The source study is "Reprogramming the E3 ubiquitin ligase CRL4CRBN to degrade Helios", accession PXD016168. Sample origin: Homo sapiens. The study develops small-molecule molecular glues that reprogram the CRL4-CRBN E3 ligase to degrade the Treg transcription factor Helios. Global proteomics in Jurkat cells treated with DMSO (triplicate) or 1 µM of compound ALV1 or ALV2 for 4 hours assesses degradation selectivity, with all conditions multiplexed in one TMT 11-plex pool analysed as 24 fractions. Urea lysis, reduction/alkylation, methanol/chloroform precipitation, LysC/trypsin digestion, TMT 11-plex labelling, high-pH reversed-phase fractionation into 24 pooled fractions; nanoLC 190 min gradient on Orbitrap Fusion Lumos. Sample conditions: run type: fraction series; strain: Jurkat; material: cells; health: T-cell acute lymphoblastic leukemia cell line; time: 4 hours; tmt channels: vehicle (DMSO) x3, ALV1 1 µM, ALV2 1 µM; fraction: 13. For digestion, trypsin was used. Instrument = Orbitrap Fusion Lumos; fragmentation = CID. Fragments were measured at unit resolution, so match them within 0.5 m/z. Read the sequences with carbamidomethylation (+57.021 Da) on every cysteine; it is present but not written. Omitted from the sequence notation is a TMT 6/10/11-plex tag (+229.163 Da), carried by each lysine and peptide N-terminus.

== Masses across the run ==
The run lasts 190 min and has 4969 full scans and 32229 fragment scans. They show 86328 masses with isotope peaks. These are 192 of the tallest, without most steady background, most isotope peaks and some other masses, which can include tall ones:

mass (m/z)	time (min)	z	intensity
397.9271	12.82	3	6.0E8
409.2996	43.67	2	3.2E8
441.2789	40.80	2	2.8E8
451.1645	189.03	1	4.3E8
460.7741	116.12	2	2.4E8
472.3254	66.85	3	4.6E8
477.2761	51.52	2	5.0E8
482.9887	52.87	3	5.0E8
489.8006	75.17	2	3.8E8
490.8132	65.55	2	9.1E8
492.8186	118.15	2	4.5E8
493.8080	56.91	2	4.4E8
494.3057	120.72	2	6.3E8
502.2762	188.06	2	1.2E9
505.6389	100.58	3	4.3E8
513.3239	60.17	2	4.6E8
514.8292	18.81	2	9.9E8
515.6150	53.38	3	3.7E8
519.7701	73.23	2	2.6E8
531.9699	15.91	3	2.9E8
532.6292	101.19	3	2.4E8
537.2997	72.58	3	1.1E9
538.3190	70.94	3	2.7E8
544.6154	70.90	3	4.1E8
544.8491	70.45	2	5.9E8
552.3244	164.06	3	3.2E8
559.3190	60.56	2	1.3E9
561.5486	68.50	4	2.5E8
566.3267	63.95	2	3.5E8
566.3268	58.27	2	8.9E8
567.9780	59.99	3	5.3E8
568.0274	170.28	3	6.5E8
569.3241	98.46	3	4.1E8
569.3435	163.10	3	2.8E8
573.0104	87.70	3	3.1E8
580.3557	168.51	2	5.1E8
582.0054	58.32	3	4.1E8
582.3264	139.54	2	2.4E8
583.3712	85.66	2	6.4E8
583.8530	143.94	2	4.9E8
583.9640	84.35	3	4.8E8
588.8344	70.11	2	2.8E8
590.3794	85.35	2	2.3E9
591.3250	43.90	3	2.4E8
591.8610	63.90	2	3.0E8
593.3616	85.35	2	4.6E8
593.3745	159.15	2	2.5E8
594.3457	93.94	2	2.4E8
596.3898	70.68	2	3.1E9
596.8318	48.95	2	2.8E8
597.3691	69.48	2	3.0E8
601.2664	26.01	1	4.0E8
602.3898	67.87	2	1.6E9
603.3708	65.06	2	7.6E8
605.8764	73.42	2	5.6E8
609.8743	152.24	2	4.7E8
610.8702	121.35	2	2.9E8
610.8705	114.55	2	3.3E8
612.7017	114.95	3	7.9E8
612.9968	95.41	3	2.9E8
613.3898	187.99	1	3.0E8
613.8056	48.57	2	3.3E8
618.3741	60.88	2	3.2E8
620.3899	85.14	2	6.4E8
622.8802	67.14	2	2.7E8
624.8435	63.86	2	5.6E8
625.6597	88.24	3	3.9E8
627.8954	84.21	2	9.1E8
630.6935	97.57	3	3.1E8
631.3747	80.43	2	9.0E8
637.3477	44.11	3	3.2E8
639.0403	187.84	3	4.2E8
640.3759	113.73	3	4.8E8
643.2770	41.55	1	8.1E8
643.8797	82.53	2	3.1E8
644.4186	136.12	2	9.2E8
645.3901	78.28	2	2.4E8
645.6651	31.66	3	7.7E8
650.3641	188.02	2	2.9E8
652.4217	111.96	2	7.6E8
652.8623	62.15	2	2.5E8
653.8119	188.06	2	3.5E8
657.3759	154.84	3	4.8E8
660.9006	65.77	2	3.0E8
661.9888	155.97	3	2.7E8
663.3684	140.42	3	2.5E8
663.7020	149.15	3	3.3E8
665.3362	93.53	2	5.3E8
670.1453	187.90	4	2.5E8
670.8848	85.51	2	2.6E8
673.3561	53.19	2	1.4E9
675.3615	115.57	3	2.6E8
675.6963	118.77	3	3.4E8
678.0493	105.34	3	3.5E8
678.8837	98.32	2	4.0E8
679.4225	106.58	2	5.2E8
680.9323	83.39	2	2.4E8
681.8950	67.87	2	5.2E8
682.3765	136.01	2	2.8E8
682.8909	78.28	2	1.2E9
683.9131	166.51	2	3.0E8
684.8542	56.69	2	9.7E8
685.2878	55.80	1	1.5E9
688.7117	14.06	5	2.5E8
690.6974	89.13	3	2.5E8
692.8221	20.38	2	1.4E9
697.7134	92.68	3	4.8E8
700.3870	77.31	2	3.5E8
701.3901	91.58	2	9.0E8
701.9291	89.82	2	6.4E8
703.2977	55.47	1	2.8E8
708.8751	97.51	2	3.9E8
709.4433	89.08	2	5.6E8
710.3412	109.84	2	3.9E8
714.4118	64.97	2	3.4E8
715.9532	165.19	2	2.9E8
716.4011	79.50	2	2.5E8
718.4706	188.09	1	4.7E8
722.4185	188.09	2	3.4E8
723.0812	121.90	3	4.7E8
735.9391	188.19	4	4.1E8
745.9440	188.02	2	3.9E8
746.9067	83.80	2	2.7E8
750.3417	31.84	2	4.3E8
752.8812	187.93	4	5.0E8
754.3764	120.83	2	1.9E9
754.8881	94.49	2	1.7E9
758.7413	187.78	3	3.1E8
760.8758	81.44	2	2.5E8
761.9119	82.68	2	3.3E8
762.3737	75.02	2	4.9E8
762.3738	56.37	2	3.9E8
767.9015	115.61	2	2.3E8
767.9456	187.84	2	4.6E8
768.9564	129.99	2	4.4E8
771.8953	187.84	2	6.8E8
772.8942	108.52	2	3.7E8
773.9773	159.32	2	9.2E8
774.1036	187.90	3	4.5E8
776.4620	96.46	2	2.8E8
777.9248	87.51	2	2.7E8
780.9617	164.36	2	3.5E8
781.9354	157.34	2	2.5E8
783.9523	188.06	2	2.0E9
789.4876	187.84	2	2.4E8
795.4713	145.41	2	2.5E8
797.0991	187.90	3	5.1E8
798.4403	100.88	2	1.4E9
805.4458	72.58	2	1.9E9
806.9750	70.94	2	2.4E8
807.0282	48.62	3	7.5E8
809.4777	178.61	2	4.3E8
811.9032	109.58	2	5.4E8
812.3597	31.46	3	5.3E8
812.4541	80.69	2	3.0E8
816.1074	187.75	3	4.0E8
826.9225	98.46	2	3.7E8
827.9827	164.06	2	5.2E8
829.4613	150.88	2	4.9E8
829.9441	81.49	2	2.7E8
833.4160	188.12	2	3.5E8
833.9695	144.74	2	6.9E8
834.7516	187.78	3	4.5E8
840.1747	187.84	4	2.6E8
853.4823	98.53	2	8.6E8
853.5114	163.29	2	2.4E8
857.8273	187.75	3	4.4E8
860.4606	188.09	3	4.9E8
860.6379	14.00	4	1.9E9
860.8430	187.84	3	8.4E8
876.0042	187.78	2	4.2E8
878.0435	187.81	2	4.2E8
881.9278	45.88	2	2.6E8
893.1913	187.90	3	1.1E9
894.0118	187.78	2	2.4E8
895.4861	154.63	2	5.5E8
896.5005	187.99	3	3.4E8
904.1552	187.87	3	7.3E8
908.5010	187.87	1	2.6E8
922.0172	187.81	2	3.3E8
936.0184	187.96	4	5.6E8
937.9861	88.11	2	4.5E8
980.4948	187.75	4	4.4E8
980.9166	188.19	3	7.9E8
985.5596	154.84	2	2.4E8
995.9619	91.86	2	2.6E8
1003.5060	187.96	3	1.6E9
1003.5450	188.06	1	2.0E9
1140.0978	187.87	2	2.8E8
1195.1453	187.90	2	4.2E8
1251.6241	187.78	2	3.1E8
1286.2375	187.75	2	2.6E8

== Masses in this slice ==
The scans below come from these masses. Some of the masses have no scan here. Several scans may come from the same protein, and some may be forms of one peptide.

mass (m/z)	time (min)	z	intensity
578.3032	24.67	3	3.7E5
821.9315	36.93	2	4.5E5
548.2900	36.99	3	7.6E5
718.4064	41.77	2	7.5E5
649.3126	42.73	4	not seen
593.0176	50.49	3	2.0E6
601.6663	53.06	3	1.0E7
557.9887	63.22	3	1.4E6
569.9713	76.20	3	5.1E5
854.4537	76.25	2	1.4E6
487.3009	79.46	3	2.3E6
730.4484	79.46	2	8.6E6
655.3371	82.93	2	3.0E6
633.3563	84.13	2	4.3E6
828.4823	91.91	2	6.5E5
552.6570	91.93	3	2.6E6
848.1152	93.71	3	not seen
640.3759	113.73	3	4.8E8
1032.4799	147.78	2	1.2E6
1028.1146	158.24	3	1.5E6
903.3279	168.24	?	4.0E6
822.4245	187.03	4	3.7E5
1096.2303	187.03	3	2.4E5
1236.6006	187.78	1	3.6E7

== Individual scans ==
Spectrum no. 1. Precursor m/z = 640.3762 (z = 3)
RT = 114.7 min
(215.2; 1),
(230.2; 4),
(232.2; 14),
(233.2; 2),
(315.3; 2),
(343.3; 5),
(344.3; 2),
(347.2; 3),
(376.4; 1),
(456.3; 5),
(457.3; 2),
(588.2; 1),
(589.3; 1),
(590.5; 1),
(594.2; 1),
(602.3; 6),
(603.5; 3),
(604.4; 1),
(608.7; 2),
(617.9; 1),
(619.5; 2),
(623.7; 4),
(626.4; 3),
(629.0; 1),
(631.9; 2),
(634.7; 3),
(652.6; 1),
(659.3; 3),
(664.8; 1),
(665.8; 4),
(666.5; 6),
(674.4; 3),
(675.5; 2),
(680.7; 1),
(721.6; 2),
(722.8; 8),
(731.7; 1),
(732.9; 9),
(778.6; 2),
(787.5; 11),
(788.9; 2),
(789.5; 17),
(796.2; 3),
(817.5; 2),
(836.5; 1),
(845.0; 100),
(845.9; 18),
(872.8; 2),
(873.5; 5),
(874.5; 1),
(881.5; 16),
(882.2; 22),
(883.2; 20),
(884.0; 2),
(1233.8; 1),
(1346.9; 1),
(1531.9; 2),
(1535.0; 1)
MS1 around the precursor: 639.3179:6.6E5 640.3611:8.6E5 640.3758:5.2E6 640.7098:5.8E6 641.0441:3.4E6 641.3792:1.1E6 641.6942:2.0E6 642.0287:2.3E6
Putative peptide: unknown

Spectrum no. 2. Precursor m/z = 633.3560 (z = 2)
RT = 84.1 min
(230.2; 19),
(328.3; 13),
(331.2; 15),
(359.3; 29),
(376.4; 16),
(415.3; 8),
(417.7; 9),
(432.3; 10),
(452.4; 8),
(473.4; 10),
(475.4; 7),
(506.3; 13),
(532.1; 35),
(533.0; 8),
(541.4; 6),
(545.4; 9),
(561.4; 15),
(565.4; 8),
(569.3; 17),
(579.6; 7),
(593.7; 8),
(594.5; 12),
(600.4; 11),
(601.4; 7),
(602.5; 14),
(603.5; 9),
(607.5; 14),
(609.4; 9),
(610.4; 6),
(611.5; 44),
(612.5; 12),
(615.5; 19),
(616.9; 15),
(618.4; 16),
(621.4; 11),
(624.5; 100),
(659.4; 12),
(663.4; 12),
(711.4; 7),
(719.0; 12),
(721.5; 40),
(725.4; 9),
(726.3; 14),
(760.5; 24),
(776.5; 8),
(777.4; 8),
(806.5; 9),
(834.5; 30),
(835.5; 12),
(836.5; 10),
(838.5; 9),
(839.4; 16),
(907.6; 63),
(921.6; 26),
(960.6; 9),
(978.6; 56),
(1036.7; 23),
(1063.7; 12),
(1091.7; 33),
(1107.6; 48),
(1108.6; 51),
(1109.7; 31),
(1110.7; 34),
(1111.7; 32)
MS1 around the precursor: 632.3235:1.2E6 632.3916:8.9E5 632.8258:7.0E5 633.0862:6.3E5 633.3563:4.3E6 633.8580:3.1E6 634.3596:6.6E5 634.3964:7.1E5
Putative peptide: EFTNLSGIR - 99%
From: Ubiquitin carboxyl-terminal hydrolase 40 (USP40, Q9NVE5)
Marked peaks: 624.5 (precursor-H2O^2+); 907.6 (y8); 978.6 (b7); 721.5 (b4); 1091.7 (b8); 834.5 (b5); 359.3 (b1); 921.6 (b6); 760.5 (y7); 607.5 (b3); 328.3 (y3-NH3); 506.3 (b2); 835.5 (b5 13C); 1063.7 (a8); 659.4 (y6); 432.3 (y4); 545.4 (y5); 806.5 (a5); 960.6 (b7-H2O); 415.3 (y4-NH3); 579.6 (a3)

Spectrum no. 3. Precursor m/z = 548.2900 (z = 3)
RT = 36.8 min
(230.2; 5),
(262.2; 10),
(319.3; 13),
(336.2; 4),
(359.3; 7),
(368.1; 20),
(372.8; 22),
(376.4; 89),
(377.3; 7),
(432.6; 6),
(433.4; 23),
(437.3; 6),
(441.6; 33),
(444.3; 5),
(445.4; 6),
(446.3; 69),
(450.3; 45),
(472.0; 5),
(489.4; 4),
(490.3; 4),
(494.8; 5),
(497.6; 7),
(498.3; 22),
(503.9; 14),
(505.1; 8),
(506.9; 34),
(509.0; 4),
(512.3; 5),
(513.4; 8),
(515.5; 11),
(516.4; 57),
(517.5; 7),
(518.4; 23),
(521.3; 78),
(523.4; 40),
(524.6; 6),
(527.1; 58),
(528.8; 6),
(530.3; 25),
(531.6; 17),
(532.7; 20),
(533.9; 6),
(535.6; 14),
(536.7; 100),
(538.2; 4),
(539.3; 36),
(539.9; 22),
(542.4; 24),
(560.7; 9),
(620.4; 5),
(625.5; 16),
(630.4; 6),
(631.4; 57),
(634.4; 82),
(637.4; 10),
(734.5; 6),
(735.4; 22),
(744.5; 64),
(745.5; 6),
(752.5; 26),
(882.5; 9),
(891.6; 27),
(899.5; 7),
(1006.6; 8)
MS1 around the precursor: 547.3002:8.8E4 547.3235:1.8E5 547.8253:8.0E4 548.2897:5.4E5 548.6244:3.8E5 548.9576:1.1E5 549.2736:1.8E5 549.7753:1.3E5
Putative peptide: QSSVLM[+15.9949]DNM[+15.9949]K - 99%
From: Centromere protein H (CENPH, Q9H3R5)
Marked peaks: 376.4 (y1); 634.4 (b9^2+); 446.3 (b6^2+); 744.5 (b5); 631.4 (b4); 450.3 (y5^2+); 523.4 (y2); 506.9 (y6^2+); 891.6 (b6); 752.5 (y4); 542.4 (precursor-H2O^3+); 735.4 (y4-NH3); 372.8 (b5^2+); 625.5 (b9-H2O^2+); 503.9 (b7^2+); 319.3 (y3^2+); 262.2 (y2^2+); 637.4 (y3); 882.5 (y5-NH3); 560.7 (b8^2+); 1006.6 (b7); 899.5 (y5); 359.3 (y1-NH3); 377.3 (y1 13C); 745.5 (b5 13C); 524.6 (y2 13C); 445.4 (b2); 734.5 (y4-H2O); 437.3 (b6-H2O^2+); 620.4 (y3-NH3); 494.8 (b7-H2O^2+)

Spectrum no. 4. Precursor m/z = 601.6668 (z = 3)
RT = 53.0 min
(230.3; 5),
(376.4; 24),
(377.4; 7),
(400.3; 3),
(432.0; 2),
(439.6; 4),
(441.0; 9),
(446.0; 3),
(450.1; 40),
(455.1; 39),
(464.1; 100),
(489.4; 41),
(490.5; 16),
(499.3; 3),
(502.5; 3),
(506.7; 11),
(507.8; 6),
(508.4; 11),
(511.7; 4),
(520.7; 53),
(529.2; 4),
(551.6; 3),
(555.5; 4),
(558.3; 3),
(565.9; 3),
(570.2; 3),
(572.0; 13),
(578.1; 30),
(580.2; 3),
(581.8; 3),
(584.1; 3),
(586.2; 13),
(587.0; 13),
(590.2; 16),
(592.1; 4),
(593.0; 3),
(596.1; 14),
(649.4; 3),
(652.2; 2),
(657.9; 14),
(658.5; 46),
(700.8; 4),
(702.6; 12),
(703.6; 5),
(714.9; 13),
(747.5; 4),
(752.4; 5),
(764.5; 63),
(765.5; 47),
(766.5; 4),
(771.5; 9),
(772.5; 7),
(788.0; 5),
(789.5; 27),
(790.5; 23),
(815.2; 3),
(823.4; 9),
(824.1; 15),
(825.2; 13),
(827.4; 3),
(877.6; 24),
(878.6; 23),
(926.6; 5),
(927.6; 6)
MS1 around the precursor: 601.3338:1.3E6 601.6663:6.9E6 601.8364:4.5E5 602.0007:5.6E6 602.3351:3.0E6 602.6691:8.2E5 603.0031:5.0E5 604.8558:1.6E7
Putative peptide: AVTGSGSHLCDLK - 99%
From: FMR1-interacting protein NUFIP1 (NUFIP1, Q9UHK0)
Marked peaks: 464.1 (b8^2+); 764.5 (y4); 520.7 (b9^2+); 489.4 (y2); 455.1 (b8-H2O^2+); 789.5 (b7); 376.4 (y1); 877.6 (y5); 490.5 (y2 13C); 657.9 (b11^2+); 596.1 (precursor-H2O^3+); 702.6 (y11^2+); 771.5 (b7-H2O); 377.4 (y1 13C); 926.6 (b8); 747.5 (y4-NH3); 400.3 (b2); 551.6 (y7^2+)

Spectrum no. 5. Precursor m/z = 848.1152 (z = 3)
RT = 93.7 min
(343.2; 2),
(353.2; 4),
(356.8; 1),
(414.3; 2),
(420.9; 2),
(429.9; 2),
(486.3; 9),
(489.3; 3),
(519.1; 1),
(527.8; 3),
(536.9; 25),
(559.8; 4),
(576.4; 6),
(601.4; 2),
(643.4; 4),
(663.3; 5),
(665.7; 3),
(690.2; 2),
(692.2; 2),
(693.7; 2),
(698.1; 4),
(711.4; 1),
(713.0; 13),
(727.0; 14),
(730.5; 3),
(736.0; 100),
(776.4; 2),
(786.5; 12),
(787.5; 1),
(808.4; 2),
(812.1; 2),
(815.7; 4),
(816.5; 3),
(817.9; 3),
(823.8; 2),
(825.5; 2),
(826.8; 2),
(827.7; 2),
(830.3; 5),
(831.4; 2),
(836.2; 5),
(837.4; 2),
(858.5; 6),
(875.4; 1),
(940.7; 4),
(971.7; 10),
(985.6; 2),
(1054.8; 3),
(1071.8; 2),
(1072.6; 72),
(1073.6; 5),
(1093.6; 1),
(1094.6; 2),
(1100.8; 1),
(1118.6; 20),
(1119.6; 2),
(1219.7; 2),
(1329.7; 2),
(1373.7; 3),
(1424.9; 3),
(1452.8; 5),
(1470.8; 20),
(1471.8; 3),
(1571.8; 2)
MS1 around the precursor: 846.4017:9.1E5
Putative peptide: IATQSQITPPGTPSSALSSGEQR - 99%
From: Spindle and centriole-associated protein 1 (SPICE1, Q8N0Z3)
Marked peaks: 736.0 (y15^2+); 1072.6 (b8); 536.9 (b8^2+); 1470.8 (y15); 1118.6 (y11); 727.0 (y15-H2O^2+); 713.0 (b12^2+); 786.5 (y16^2+); 971.7 (b7); 486.3 (b7^2+); 858.5 (b6); 576.4 (y5); 1073.6 (b8 13C); 663.3 (y6); 1452.8 (y15-H2O); 643.4 (b4); 559.8 (y11^2+); 940.7 (b17^2+); 1424.9 (b12); 730.5 (b5); 1471.8 (y15 13C); 1373.7 (y14); 489.3 (y4); 1571.8 (y16); 776.4 (y7); 1119.6 (y11 13C); 601.4 (y12-H2O^2+); 1219.7 (y12)

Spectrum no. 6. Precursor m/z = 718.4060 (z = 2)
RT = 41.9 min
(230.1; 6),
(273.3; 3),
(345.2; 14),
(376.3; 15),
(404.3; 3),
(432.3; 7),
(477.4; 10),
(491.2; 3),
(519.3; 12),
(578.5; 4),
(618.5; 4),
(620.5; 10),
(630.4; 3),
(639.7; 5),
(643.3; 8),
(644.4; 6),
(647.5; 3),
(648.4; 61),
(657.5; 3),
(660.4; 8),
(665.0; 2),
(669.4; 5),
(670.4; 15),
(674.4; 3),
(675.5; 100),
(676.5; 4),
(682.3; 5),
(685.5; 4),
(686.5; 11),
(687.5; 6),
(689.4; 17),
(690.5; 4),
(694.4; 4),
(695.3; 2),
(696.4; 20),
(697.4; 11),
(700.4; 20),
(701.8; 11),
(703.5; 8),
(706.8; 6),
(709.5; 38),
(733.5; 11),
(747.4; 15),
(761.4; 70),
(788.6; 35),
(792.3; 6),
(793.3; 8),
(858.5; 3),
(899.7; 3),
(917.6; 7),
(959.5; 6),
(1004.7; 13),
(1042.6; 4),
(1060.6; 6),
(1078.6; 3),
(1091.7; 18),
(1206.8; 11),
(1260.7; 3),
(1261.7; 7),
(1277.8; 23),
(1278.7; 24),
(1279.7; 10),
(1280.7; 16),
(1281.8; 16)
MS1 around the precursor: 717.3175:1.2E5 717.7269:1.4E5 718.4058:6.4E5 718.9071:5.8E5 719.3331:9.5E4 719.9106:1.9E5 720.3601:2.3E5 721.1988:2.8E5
Putative peptide: DSSELPTTK - 99%
From: Isoform 3 of Ligand-dependent corepressor (LCOR, Q96JN0-3)
Marked peaks: 675.5 (y4); 761.4 (b5); 648.4 (b4); 709.5 (precursor-H2O^2+); 788.6 (y5); 1091.7 (y8); 376.3 (y1); 345.2 (b1); 1004.7 (y7); 519.3 (b3); 733.5 (a5); 477.4 (y2); 432.3 (b2); 917.6 (y6); 959.5 (b7); 1060.6 (b8); 578.5 (y3); 1042.6 (b8-H2O); 676.5 (y4 13C); 630.4 (b4-H2O); 657.5 (y4-H2O); 404.3 (a2); 899.7 (y6-H2O); 858.5 (b6)

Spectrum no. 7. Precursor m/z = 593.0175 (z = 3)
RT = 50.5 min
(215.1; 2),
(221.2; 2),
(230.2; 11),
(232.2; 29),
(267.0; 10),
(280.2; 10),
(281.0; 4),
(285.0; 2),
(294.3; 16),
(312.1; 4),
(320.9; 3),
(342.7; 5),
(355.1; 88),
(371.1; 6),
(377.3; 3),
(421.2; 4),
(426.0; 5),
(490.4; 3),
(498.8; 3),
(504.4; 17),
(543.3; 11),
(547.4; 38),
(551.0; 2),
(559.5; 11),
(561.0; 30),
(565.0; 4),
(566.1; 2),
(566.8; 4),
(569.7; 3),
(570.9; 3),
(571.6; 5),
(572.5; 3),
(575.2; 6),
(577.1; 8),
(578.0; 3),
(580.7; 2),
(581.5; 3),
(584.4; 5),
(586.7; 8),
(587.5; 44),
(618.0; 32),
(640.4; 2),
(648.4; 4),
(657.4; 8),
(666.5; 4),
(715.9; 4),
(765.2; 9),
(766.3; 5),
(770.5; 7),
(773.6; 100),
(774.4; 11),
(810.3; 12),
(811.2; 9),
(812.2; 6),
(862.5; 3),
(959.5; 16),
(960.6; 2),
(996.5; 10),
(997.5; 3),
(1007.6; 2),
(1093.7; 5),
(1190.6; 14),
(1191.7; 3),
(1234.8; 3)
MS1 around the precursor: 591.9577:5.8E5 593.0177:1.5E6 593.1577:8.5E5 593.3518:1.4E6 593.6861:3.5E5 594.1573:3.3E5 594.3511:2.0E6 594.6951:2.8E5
Putative peptide: KPPPEINPVDGR - 99%
From: Isoform 3 of Ligand-dependent corepressor (LCOR, Q96JN0-3)
Marked peaks: 773.6 (b10^2+); 587.5 (b1); 547.4 (y10^2+); 618.0 (b7^2+); 561.0 (b6^2+); 232.2 (y2); 504.4 (b5^2+); 294.3 (b1^2+); 1190.6 (y11); 543.3 (y5); 559.5 (a1); 996.5 (y9); 770.5 (y7); 1093.7 (y10); 715.9 (b9^2+); 1234.8 (b7); 1191.7 (y11 13C); 498.8 (y9^2+); 997.5 (y9 13C); 1007.6 (b5); 215.1 (y2-NH3)

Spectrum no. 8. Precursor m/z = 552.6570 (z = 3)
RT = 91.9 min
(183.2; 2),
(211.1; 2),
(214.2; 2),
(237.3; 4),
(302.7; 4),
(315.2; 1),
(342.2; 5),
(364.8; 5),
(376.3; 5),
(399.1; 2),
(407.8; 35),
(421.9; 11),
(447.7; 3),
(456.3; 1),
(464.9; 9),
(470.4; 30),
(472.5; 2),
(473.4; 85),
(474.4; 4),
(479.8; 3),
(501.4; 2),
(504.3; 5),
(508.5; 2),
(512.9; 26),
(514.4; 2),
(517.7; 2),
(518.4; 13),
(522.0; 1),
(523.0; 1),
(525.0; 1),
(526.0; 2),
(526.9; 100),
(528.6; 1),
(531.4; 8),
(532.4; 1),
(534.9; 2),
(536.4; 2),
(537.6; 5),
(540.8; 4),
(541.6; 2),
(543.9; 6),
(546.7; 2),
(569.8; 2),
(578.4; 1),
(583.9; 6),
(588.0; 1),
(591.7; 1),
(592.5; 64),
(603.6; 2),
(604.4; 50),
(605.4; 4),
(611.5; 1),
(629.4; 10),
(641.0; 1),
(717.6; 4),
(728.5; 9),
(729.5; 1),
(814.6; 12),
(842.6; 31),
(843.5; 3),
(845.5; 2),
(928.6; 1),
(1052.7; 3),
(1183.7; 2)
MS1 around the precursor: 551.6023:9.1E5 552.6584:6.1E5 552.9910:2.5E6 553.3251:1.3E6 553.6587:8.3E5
Putative peptide: EAAQVNPIMPK - 99%
From: Isoform 3 of Ligand-dependent corepressor (LCOR, Q96JN0-3)
Marked peaks: 526.9 (b8^2+); 473.4 (y2); 592.5 (b9^2+); 604.4 (y3); 407.8 (y5^2+); 842.6 (b6); 470.4 (b7^2+); 814.6 (y5); 421.9 (b6^2+); 629.4 (b4); 464.9 (y6^2+); 728.5 (b5); 364.8 (b5^2+); 376.3 (y1); 474.4 (y2 13C); 302.7 (y3^2+); 717.6 (y4); 605.4 (y3 13C); 237.3 (y2^2+); 1052.7 (b8); 843.5 (b6 13C); 514.4 (y7^2+); 1183.7 (b9); 729.5 (b5 13C); 928.6 (y6)

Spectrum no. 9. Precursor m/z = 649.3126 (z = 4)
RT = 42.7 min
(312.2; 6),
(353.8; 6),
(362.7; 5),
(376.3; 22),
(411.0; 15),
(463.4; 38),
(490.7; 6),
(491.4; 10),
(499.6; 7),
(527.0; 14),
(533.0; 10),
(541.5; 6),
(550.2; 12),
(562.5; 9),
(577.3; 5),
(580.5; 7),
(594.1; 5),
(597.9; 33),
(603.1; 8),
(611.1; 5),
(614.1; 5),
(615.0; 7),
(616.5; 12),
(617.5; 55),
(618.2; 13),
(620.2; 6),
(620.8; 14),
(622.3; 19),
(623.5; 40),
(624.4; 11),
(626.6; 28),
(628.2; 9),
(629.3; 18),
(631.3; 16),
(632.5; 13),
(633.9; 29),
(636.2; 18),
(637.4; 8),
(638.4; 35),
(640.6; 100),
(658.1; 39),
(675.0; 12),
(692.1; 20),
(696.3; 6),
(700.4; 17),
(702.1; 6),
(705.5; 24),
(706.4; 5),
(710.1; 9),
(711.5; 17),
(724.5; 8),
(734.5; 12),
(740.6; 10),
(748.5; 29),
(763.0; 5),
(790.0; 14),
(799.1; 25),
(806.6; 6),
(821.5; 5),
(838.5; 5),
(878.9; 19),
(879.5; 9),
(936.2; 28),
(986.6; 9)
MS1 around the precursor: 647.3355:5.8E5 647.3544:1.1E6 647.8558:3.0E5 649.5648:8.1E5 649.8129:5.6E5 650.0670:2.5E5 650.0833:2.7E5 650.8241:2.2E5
Putative peptide: HFADQHSAAPGFTCNTCSK - 99%
From: Isoform 2 of Protein FAM221A (FAM221A, A4D161-2) (or a close relative)
Marked peaks: 623.5 (y3); 658.1 (b16^3+); 463.4 (y2); 597.9 (b9^2+); 748.5 (b12^2+); 936.2 (b15^2+); 799.1 (b13^2+); 376.3 (y1); 878.9 (b14^2+); 700.4 (b4); 790.0 (b13-H2O^2+); 527.0 (b7^2+); 675.0 (b11^2+); 624.4 (y3 13C); 986.6 (b16^2+); 562.5 (b8^2+); 724.5 (y4); 312.2 (y3^2+); 821.5 (y5-NH3); 763.0 (y12-H2O^2+); 838.5 (y5); 362.7 (y4^2+)

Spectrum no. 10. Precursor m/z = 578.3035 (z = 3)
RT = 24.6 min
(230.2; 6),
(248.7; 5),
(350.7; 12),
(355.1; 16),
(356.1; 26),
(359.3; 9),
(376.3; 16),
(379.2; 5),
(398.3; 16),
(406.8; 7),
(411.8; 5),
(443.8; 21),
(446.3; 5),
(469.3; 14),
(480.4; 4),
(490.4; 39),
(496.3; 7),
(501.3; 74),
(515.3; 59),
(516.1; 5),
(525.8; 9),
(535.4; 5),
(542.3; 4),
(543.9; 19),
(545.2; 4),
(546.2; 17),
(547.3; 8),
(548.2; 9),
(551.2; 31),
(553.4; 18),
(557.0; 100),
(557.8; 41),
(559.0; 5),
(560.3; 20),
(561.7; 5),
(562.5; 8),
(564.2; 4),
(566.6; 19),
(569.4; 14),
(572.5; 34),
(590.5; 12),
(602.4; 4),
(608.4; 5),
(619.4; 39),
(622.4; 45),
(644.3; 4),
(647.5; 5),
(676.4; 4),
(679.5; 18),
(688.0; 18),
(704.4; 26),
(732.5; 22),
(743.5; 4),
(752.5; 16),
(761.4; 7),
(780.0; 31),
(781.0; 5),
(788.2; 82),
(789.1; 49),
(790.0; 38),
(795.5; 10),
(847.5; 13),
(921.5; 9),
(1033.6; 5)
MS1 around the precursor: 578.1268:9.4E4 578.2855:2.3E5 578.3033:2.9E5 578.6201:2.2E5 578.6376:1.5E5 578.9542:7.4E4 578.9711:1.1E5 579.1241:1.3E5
Putative peptide: VSHM[+15.9949]GEDLENK - 99%
From: Spindle and centriole-associated protein 1 (SPICE1, Q8N0Z3)
Marked peaks: 501.3 (b7^2+); 622.4 (b9^2+); 490.4 (y2); 619.4 (y3); 572.5 (precursor-H2O^3+); 732.5 (y4); 443.8 (b6^2+); 679.5 (b10^2+); 553.4 (b3); 376.3 (y1); 398.3 (b2-H2O); 469.3 (y10^3+); 847.5 (y5); 350.7 (b4^2+); 359.3 (y1-NH3); 535.4 (b3-H2O); 379.2 (b5^2+); 1033.6 (y7); 602.4 (y3-NH3)

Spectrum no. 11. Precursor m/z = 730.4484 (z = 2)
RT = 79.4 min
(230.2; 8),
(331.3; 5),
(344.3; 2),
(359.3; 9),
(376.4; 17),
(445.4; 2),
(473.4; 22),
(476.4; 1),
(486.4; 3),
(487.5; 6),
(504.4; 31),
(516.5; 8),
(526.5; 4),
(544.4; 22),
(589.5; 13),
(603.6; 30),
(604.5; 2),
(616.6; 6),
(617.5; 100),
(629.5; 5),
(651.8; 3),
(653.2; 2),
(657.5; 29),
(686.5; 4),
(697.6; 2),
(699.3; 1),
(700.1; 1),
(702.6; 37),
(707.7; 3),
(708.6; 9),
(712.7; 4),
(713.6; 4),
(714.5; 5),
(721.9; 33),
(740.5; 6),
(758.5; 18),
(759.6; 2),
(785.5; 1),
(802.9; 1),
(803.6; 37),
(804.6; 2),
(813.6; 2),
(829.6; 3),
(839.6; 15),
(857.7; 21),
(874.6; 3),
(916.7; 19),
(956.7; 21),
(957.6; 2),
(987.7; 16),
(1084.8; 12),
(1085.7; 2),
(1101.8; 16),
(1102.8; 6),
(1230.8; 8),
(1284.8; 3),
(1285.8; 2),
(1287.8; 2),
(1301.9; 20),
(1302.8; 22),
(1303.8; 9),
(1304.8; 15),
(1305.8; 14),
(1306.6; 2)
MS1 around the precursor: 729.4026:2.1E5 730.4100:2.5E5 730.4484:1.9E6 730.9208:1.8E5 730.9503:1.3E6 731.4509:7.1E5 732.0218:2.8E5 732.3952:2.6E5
Putative peptide: ENALTVVQK - 99%
From: Isoform 3 of Ligand-dependent corepressor (LCOR, Q96JN0-3)
Marked peaks: 803.6 (y5); 702.6 (y4); 721.9 (precursor-H2O^2+); 504.4 (y2); 603.6 (y3); 657.5 (b4); 473.4 (b2); 544.4 (b3); 857.7 (b6); 956.7 (b7); 916.7 (y6); 758.5 (b5); 376.4 (y1); 987.7 (y7); 1101.8 (y8); 839.6 (b6-H2O); 1084.8 (b8); 359.3 (b1); 516.5 (a3); 740.5 (b5-H2O); 1102.8 (y8 13C); 487.5 (y2-NH3); 629.5 (a4); 331.3 (a1); 526.5 (b3-H2O); 486.4 (y2-H2O); 829.6 (a6); 1085.7 (b8 13C); 604.5 (y3 13C); 957.6 (b7 13C); 804.6 (y5 13C); 759.6 (b5 13C)

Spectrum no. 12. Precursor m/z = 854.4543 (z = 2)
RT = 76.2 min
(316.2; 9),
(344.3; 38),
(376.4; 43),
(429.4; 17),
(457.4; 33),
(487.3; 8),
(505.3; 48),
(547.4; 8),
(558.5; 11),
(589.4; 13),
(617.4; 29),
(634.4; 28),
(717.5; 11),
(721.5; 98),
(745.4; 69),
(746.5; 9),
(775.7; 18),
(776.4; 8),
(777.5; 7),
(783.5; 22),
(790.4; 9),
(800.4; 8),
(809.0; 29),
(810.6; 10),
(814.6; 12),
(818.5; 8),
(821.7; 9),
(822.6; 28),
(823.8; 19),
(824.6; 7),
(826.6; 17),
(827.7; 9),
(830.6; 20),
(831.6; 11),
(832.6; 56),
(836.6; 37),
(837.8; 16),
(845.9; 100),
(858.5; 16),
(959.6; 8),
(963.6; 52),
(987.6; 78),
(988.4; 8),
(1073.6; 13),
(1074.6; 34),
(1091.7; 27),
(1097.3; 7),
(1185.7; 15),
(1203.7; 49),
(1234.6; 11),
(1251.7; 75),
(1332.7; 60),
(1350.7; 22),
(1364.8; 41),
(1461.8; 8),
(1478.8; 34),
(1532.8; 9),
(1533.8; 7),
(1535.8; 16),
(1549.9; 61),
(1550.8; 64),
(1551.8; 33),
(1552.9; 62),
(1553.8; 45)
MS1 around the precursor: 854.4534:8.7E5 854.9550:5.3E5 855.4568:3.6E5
Putative peptide: NLCQLESEEK - 99%
From: Ubiquitin carboxyl-terminal hydrolase 40 (USP40, Q9NVE5)
Marked peaks: 845.9 (precursor-H2O^2+); 721.5 (y4); 987.6 (b6); 1251.7 (y8); 745.4 (b4); 1332.7 (b9); 963.6 (y6); 1203.7 (b8); 505.3 (y2); 376.4 (y1); 1364.8 (y9); 344.3 (b1); 1074.6 (b7); 457.4 (b2); 617.4 (b3); 634.4 (y3); 1091.7 (y7); 429.4 (a2); 858.5 (b5); 1185.7 (b8-H2O); 589.4 (a3); 1073.6 (y7-H2O); 1234.6 (y8-NH3); 717.5 (a4); 746.5 (b4 13C); 316.2 (a1); 988.4 (b6 13C); 959.6 (a6); 487.3 (y2-H2O)

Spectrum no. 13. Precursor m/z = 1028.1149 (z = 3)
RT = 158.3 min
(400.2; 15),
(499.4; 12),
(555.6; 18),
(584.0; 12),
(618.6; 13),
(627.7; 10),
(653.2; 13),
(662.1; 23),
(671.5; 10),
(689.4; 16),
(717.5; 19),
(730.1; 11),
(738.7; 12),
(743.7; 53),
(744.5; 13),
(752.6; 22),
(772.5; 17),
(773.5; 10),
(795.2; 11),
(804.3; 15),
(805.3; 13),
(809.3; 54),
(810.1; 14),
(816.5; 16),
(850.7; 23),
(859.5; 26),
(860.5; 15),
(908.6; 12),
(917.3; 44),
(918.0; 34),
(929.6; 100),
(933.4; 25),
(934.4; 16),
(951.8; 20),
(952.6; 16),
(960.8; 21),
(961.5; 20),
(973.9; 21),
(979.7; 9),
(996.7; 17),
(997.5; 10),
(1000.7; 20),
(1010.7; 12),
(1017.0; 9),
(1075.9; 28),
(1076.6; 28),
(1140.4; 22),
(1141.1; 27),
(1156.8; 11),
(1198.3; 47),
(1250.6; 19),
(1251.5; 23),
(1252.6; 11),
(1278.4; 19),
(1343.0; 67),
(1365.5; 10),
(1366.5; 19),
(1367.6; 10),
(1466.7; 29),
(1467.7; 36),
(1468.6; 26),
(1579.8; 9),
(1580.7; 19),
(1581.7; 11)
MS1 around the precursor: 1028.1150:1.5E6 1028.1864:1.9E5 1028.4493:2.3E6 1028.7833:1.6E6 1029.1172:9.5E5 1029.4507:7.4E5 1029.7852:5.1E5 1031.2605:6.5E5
Putative peptide: SYYESHLGSSYITDSMVEDCEPHF - 99%
From: Glycerophosphodiester phosphodiesterase 1 (GDE1, Q9NZC3)
Marked peaks: 809.3 (b12^2+); 917.3 (b14^2+); 1466.7 (y12); 1075.9 (b17^2+); 859.5 (b5 or b13^2+); 933.4 (y7); 850.7 (b13-H2O^2+); 1140.4 (b18^2+); 752.6 (b11^2+); 960.8 (b15^2+); 1250.6 (y10); 555.6 (b7^2+); 772.5 (b4); 996.7 (b6); 934.4 (y7 13C); 689.4 (y5); 804.3 (y6); 400.2 (y3); 584.0 (b8^2+); 997.5 (b6 13C); 627.7 (b9^2+); 773.5 (b4 13C); 1365.5 (y11); 1579.8 (y13); 1017.0 (b16-H2O^2+)

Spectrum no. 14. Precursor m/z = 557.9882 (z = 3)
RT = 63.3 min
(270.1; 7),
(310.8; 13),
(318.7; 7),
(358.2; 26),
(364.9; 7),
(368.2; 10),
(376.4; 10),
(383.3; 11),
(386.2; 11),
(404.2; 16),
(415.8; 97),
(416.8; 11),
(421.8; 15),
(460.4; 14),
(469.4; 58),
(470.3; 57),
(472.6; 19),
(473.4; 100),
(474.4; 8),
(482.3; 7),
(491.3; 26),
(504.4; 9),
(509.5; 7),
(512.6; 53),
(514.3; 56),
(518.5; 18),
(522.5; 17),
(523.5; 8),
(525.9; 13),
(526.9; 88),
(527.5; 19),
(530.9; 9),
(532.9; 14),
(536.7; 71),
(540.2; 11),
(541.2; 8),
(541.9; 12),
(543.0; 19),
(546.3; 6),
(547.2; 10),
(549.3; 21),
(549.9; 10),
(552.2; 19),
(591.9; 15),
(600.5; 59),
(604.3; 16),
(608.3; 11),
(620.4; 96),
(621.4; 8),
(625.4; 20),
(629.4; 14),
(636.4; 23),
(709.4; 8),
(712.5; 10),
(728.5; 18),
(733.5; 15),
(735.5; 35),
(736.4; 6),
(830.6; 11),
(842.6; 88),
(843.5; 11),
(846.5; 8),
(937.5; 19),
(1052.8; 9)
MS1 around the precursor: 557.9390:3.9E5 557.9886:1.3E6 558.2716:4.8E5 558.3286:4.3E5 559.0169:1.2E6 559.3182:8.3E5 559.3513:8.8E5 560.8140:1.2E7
Relative to scan 8, this peptide measures about 15.99 Da heavier. Shared peaks include scan 8's b4, b5, b5^2+, b6, b6^2+, b8, b8^2+ and y1. Shifted by that mass, divided by the ion's charge: that scan's b9^2+ to 600.5, y3 to 620.4, y3^2+ to 310.8, y4 to 733.5, y5 to 830.6.
Putative peptide: EAAQVNPIM[+15.9949]PK - 99%
From: Isoform 3 of Ligand-dependent corepressor (LCOR, Q96JN0-3)
Marked peaks: 473.4 (y2 or a3); 415.8 (y5^2+); 620.4 (y3); 842.6 (b6); 526.9 (b8^2+); 600.5 (b9^2+); 552.2 (precursor-H2O^3+); 728.5 (b5); 522.5 (y7^2+); 421.8 (b6^2+); 733.5 (y4); 629.4 (b4); 310.8 (y3^2+); 830.6 (y5); 843.5 (b6 13C); 376.4 (y1); 1052.8 (b8); 621.4 (y3 13C); 364.9 (b5^2+)

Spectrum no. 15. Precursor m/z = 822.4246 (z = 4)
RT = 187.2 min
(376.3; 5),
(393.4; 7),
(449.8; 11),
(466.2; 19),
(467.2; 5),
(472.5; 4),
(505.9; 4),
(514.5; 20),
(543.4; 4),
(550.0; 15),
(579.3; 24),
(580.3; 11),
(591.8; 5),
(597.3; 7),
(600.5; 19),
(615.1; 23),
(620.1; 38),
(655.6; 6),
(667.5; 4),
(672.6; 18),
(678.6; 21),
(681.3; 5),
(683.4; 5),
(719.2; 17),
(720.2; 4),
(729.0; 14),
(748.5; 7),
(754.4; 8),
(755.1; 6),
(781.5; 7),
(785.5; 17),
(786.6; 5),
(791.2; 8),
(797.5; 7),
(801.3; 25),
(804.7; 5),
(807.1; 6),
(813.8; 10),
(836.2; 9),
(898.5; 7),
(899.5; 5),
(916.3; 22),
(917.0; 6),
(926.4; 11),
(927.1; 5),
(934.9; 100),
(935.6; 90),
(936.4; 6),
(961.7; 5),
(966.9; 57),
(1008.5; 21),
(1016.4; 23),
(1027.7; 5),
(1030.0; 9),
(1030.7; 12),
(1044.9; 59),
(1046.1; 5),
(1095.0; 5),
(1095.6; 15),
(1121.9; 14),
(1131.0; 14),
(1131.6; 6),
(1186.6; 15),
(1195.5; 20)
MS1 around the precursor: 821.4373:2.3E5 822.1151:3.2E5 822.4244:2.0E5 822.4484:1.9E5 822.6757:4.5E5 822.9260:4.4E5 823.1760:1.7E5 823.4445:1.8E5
Putative peptide: ELANQLEATGVTCYAAHPGPVNSELFLR - 99%
From: Dehydrogenase/reductase SDR family member 13 (DHRS13, Q6UX07)
Marked peaks: 1044.9 (y19^2+); 966.9 (y17^2+); 1016.4 (y18^2+); 615.1 (y11^2+); 916.3 (y16^2+); 678.6 (b11^2+); 1195.5 (y22^2+); 514.5 (b7^2+); 600.5 (b9^2+); 719.2 (y13^2+); 785.5 (b5); 550.0 (b8^2+); 1131.0 (y21^2+); 729.0 (b12^2+); 926.4 (b15^2+); 836.2 (y15^2+); 1030.0 (b17^2+); 754.4 (y14^2+ or y21^3+); 898.5 (b6); 917.0 (b15-H2O^2+); 1131.6 (y10); 1027.7 (b7); 1095.0 (y20^2+); 683.4 (y12^2+); 786.6 (b5 13C); 543.4 (b3)

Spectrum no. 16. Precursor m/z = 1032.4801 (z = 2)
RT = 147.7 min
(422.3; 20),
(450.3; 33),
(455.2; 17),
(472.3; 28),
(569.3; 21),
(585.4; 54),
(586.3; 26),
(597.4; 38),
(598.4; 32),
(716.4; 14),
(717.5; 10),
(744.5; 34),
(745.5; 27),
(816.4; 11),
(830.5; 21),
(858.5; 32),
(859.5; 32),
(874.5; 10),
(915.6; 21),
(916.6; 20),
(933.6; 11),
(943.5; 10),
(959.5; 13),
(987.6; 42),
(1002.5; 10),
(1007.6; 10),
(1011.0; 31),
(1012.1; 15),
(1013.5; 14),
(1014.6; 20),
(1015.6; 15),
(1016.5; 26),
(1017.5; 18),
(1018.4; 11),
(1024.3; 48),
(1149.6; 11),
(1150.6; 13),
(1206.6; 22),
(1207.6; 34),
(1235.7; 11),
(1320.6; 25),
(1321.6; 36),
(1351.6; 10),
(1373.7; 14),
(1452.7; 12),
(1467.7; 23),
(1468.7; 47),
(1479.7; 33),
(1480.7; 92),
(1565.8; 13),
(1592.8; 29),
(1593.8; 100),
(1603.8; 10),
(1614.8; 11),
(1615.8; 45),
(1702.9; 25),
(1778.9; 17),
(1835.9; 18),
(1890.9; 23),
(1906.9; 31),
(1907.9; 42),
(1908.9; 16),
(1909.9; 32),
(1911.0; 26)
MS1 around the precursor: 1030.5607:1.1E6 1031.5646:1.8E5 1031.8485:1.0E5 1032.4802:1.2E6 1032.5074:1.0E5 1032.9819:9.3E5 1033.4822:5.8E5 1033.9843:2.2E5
Putative peptide: GYFFNGDCCELPTVR - 99%
From: Isoform 3 of Ligand-dependent corepressor (LCOR, Q96JN0-3)
Marked peaks: 585.4 (y5); 597.4 (b3); 744.5 (b4); 450.3 (b2); 1479.7 (b10); 858.5 (b5); 1592.8 (b11); 472.3 (y4); 1016.5 (y8-H2O); 586.3 (y5 13C); 1320.6 (y11); 1467.7 (y12); 1206.6 (y10); 569.3 (a3); 830.5 (a5); 915.6 (b6); 422.3 (a2); 455.2 (y4-NH3); 1013.5 (b7-NH3); 716.4 (a4); 1149.6 (y9); 1614.8 (y13); 874.5 (y7)

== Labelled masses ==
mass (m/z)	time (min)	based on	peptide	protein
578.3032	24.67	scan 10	VSHM[+15.9949]GEDLENK	SPICE1
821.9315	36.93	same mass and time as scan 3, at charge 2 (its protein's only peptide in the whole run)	QSSVLM[+15.9949]DNM[+15.9949]K	CENPH (rests on one peptide)
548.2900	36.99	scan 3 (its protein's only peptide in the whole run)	QSSVLM[+15.9949]DNM[+15.9949]K	CENPH (rests on one peptide)
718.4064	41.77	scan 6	DSSELPTTK	LCOR
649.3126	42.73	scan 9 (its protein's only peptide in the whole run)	HFADQHSAAPGFTCNTCSK	FAM221A (or a close relative) (rests on one peptide)
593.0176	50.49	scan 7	KPPPEINPVDGR	LCOR
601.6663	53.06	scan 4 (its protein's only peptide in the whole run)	AVTGSGSHLCDLK	NUFIP1 (rests on one peptide)
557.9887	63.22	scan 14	EAAQVNPIM[+15.9949]PK	LCOR
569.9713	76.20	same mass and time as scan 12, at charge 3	NLCQLESEEK	USP40
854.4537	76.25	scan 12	NLCQLESEEK	USP40
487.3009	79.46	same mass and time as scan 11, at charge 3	ENALTVVQK	LCOR
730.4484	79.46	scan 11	ENALTVVQK	LCOR
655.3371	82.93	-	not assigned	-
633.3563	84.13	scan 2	EFTNLSGIR	USP40
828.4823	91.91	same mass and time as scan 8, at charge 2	EAAQVNPIMPK	LCOR
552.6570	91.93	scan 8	EAAQVNPIMPK	LCOR
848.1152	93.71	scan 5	IATQSQITPPGTPSSALSSGEQR	SPICE1
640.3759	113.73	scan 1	not assigned	-
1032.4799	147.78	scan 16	GYFFNGDCCELPTVR	LCOR
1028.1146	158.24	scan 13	SYYESHLGSSYITDSMVEDCEPHF	GDE1
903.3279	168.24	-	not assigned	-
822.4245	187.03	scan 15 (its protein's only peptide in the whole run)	ELANQLEATGVTCYAAHPGPVNSELFLR	DHRS13 (rests on one peptide)
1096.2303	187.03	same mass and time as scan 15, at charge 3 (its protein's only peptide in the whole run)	ELANQLEATGVTCYAAHPGPVNSELFLR	DHRS13 (rests on one peptide)
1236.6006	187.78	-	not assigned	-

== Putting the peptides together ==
- Scans 2 and 12: 2 peptides of Ubiquitin carboxyl-terminal hydrolase 40 (USP40, Q9NVE5). These scans cover residues 36-44 and 755-764 of its 1235 residues.
- Scans 5 and 10: 2 peptides of Spindle and centriole-associated protein 1 (SPICE1, Q8N0Z3). These scans cover residues 228-250 and 606-616 of its 855 residues.
- Scans 6, 7, 8, 11, 14 and 16: 5 peptides of Isoform 3 of Ligand-dependent corepressor (LCOR, Q96JN0-3). These scans cover residues 225-254, 503-517 and 1062-1072 of its 1557 residues.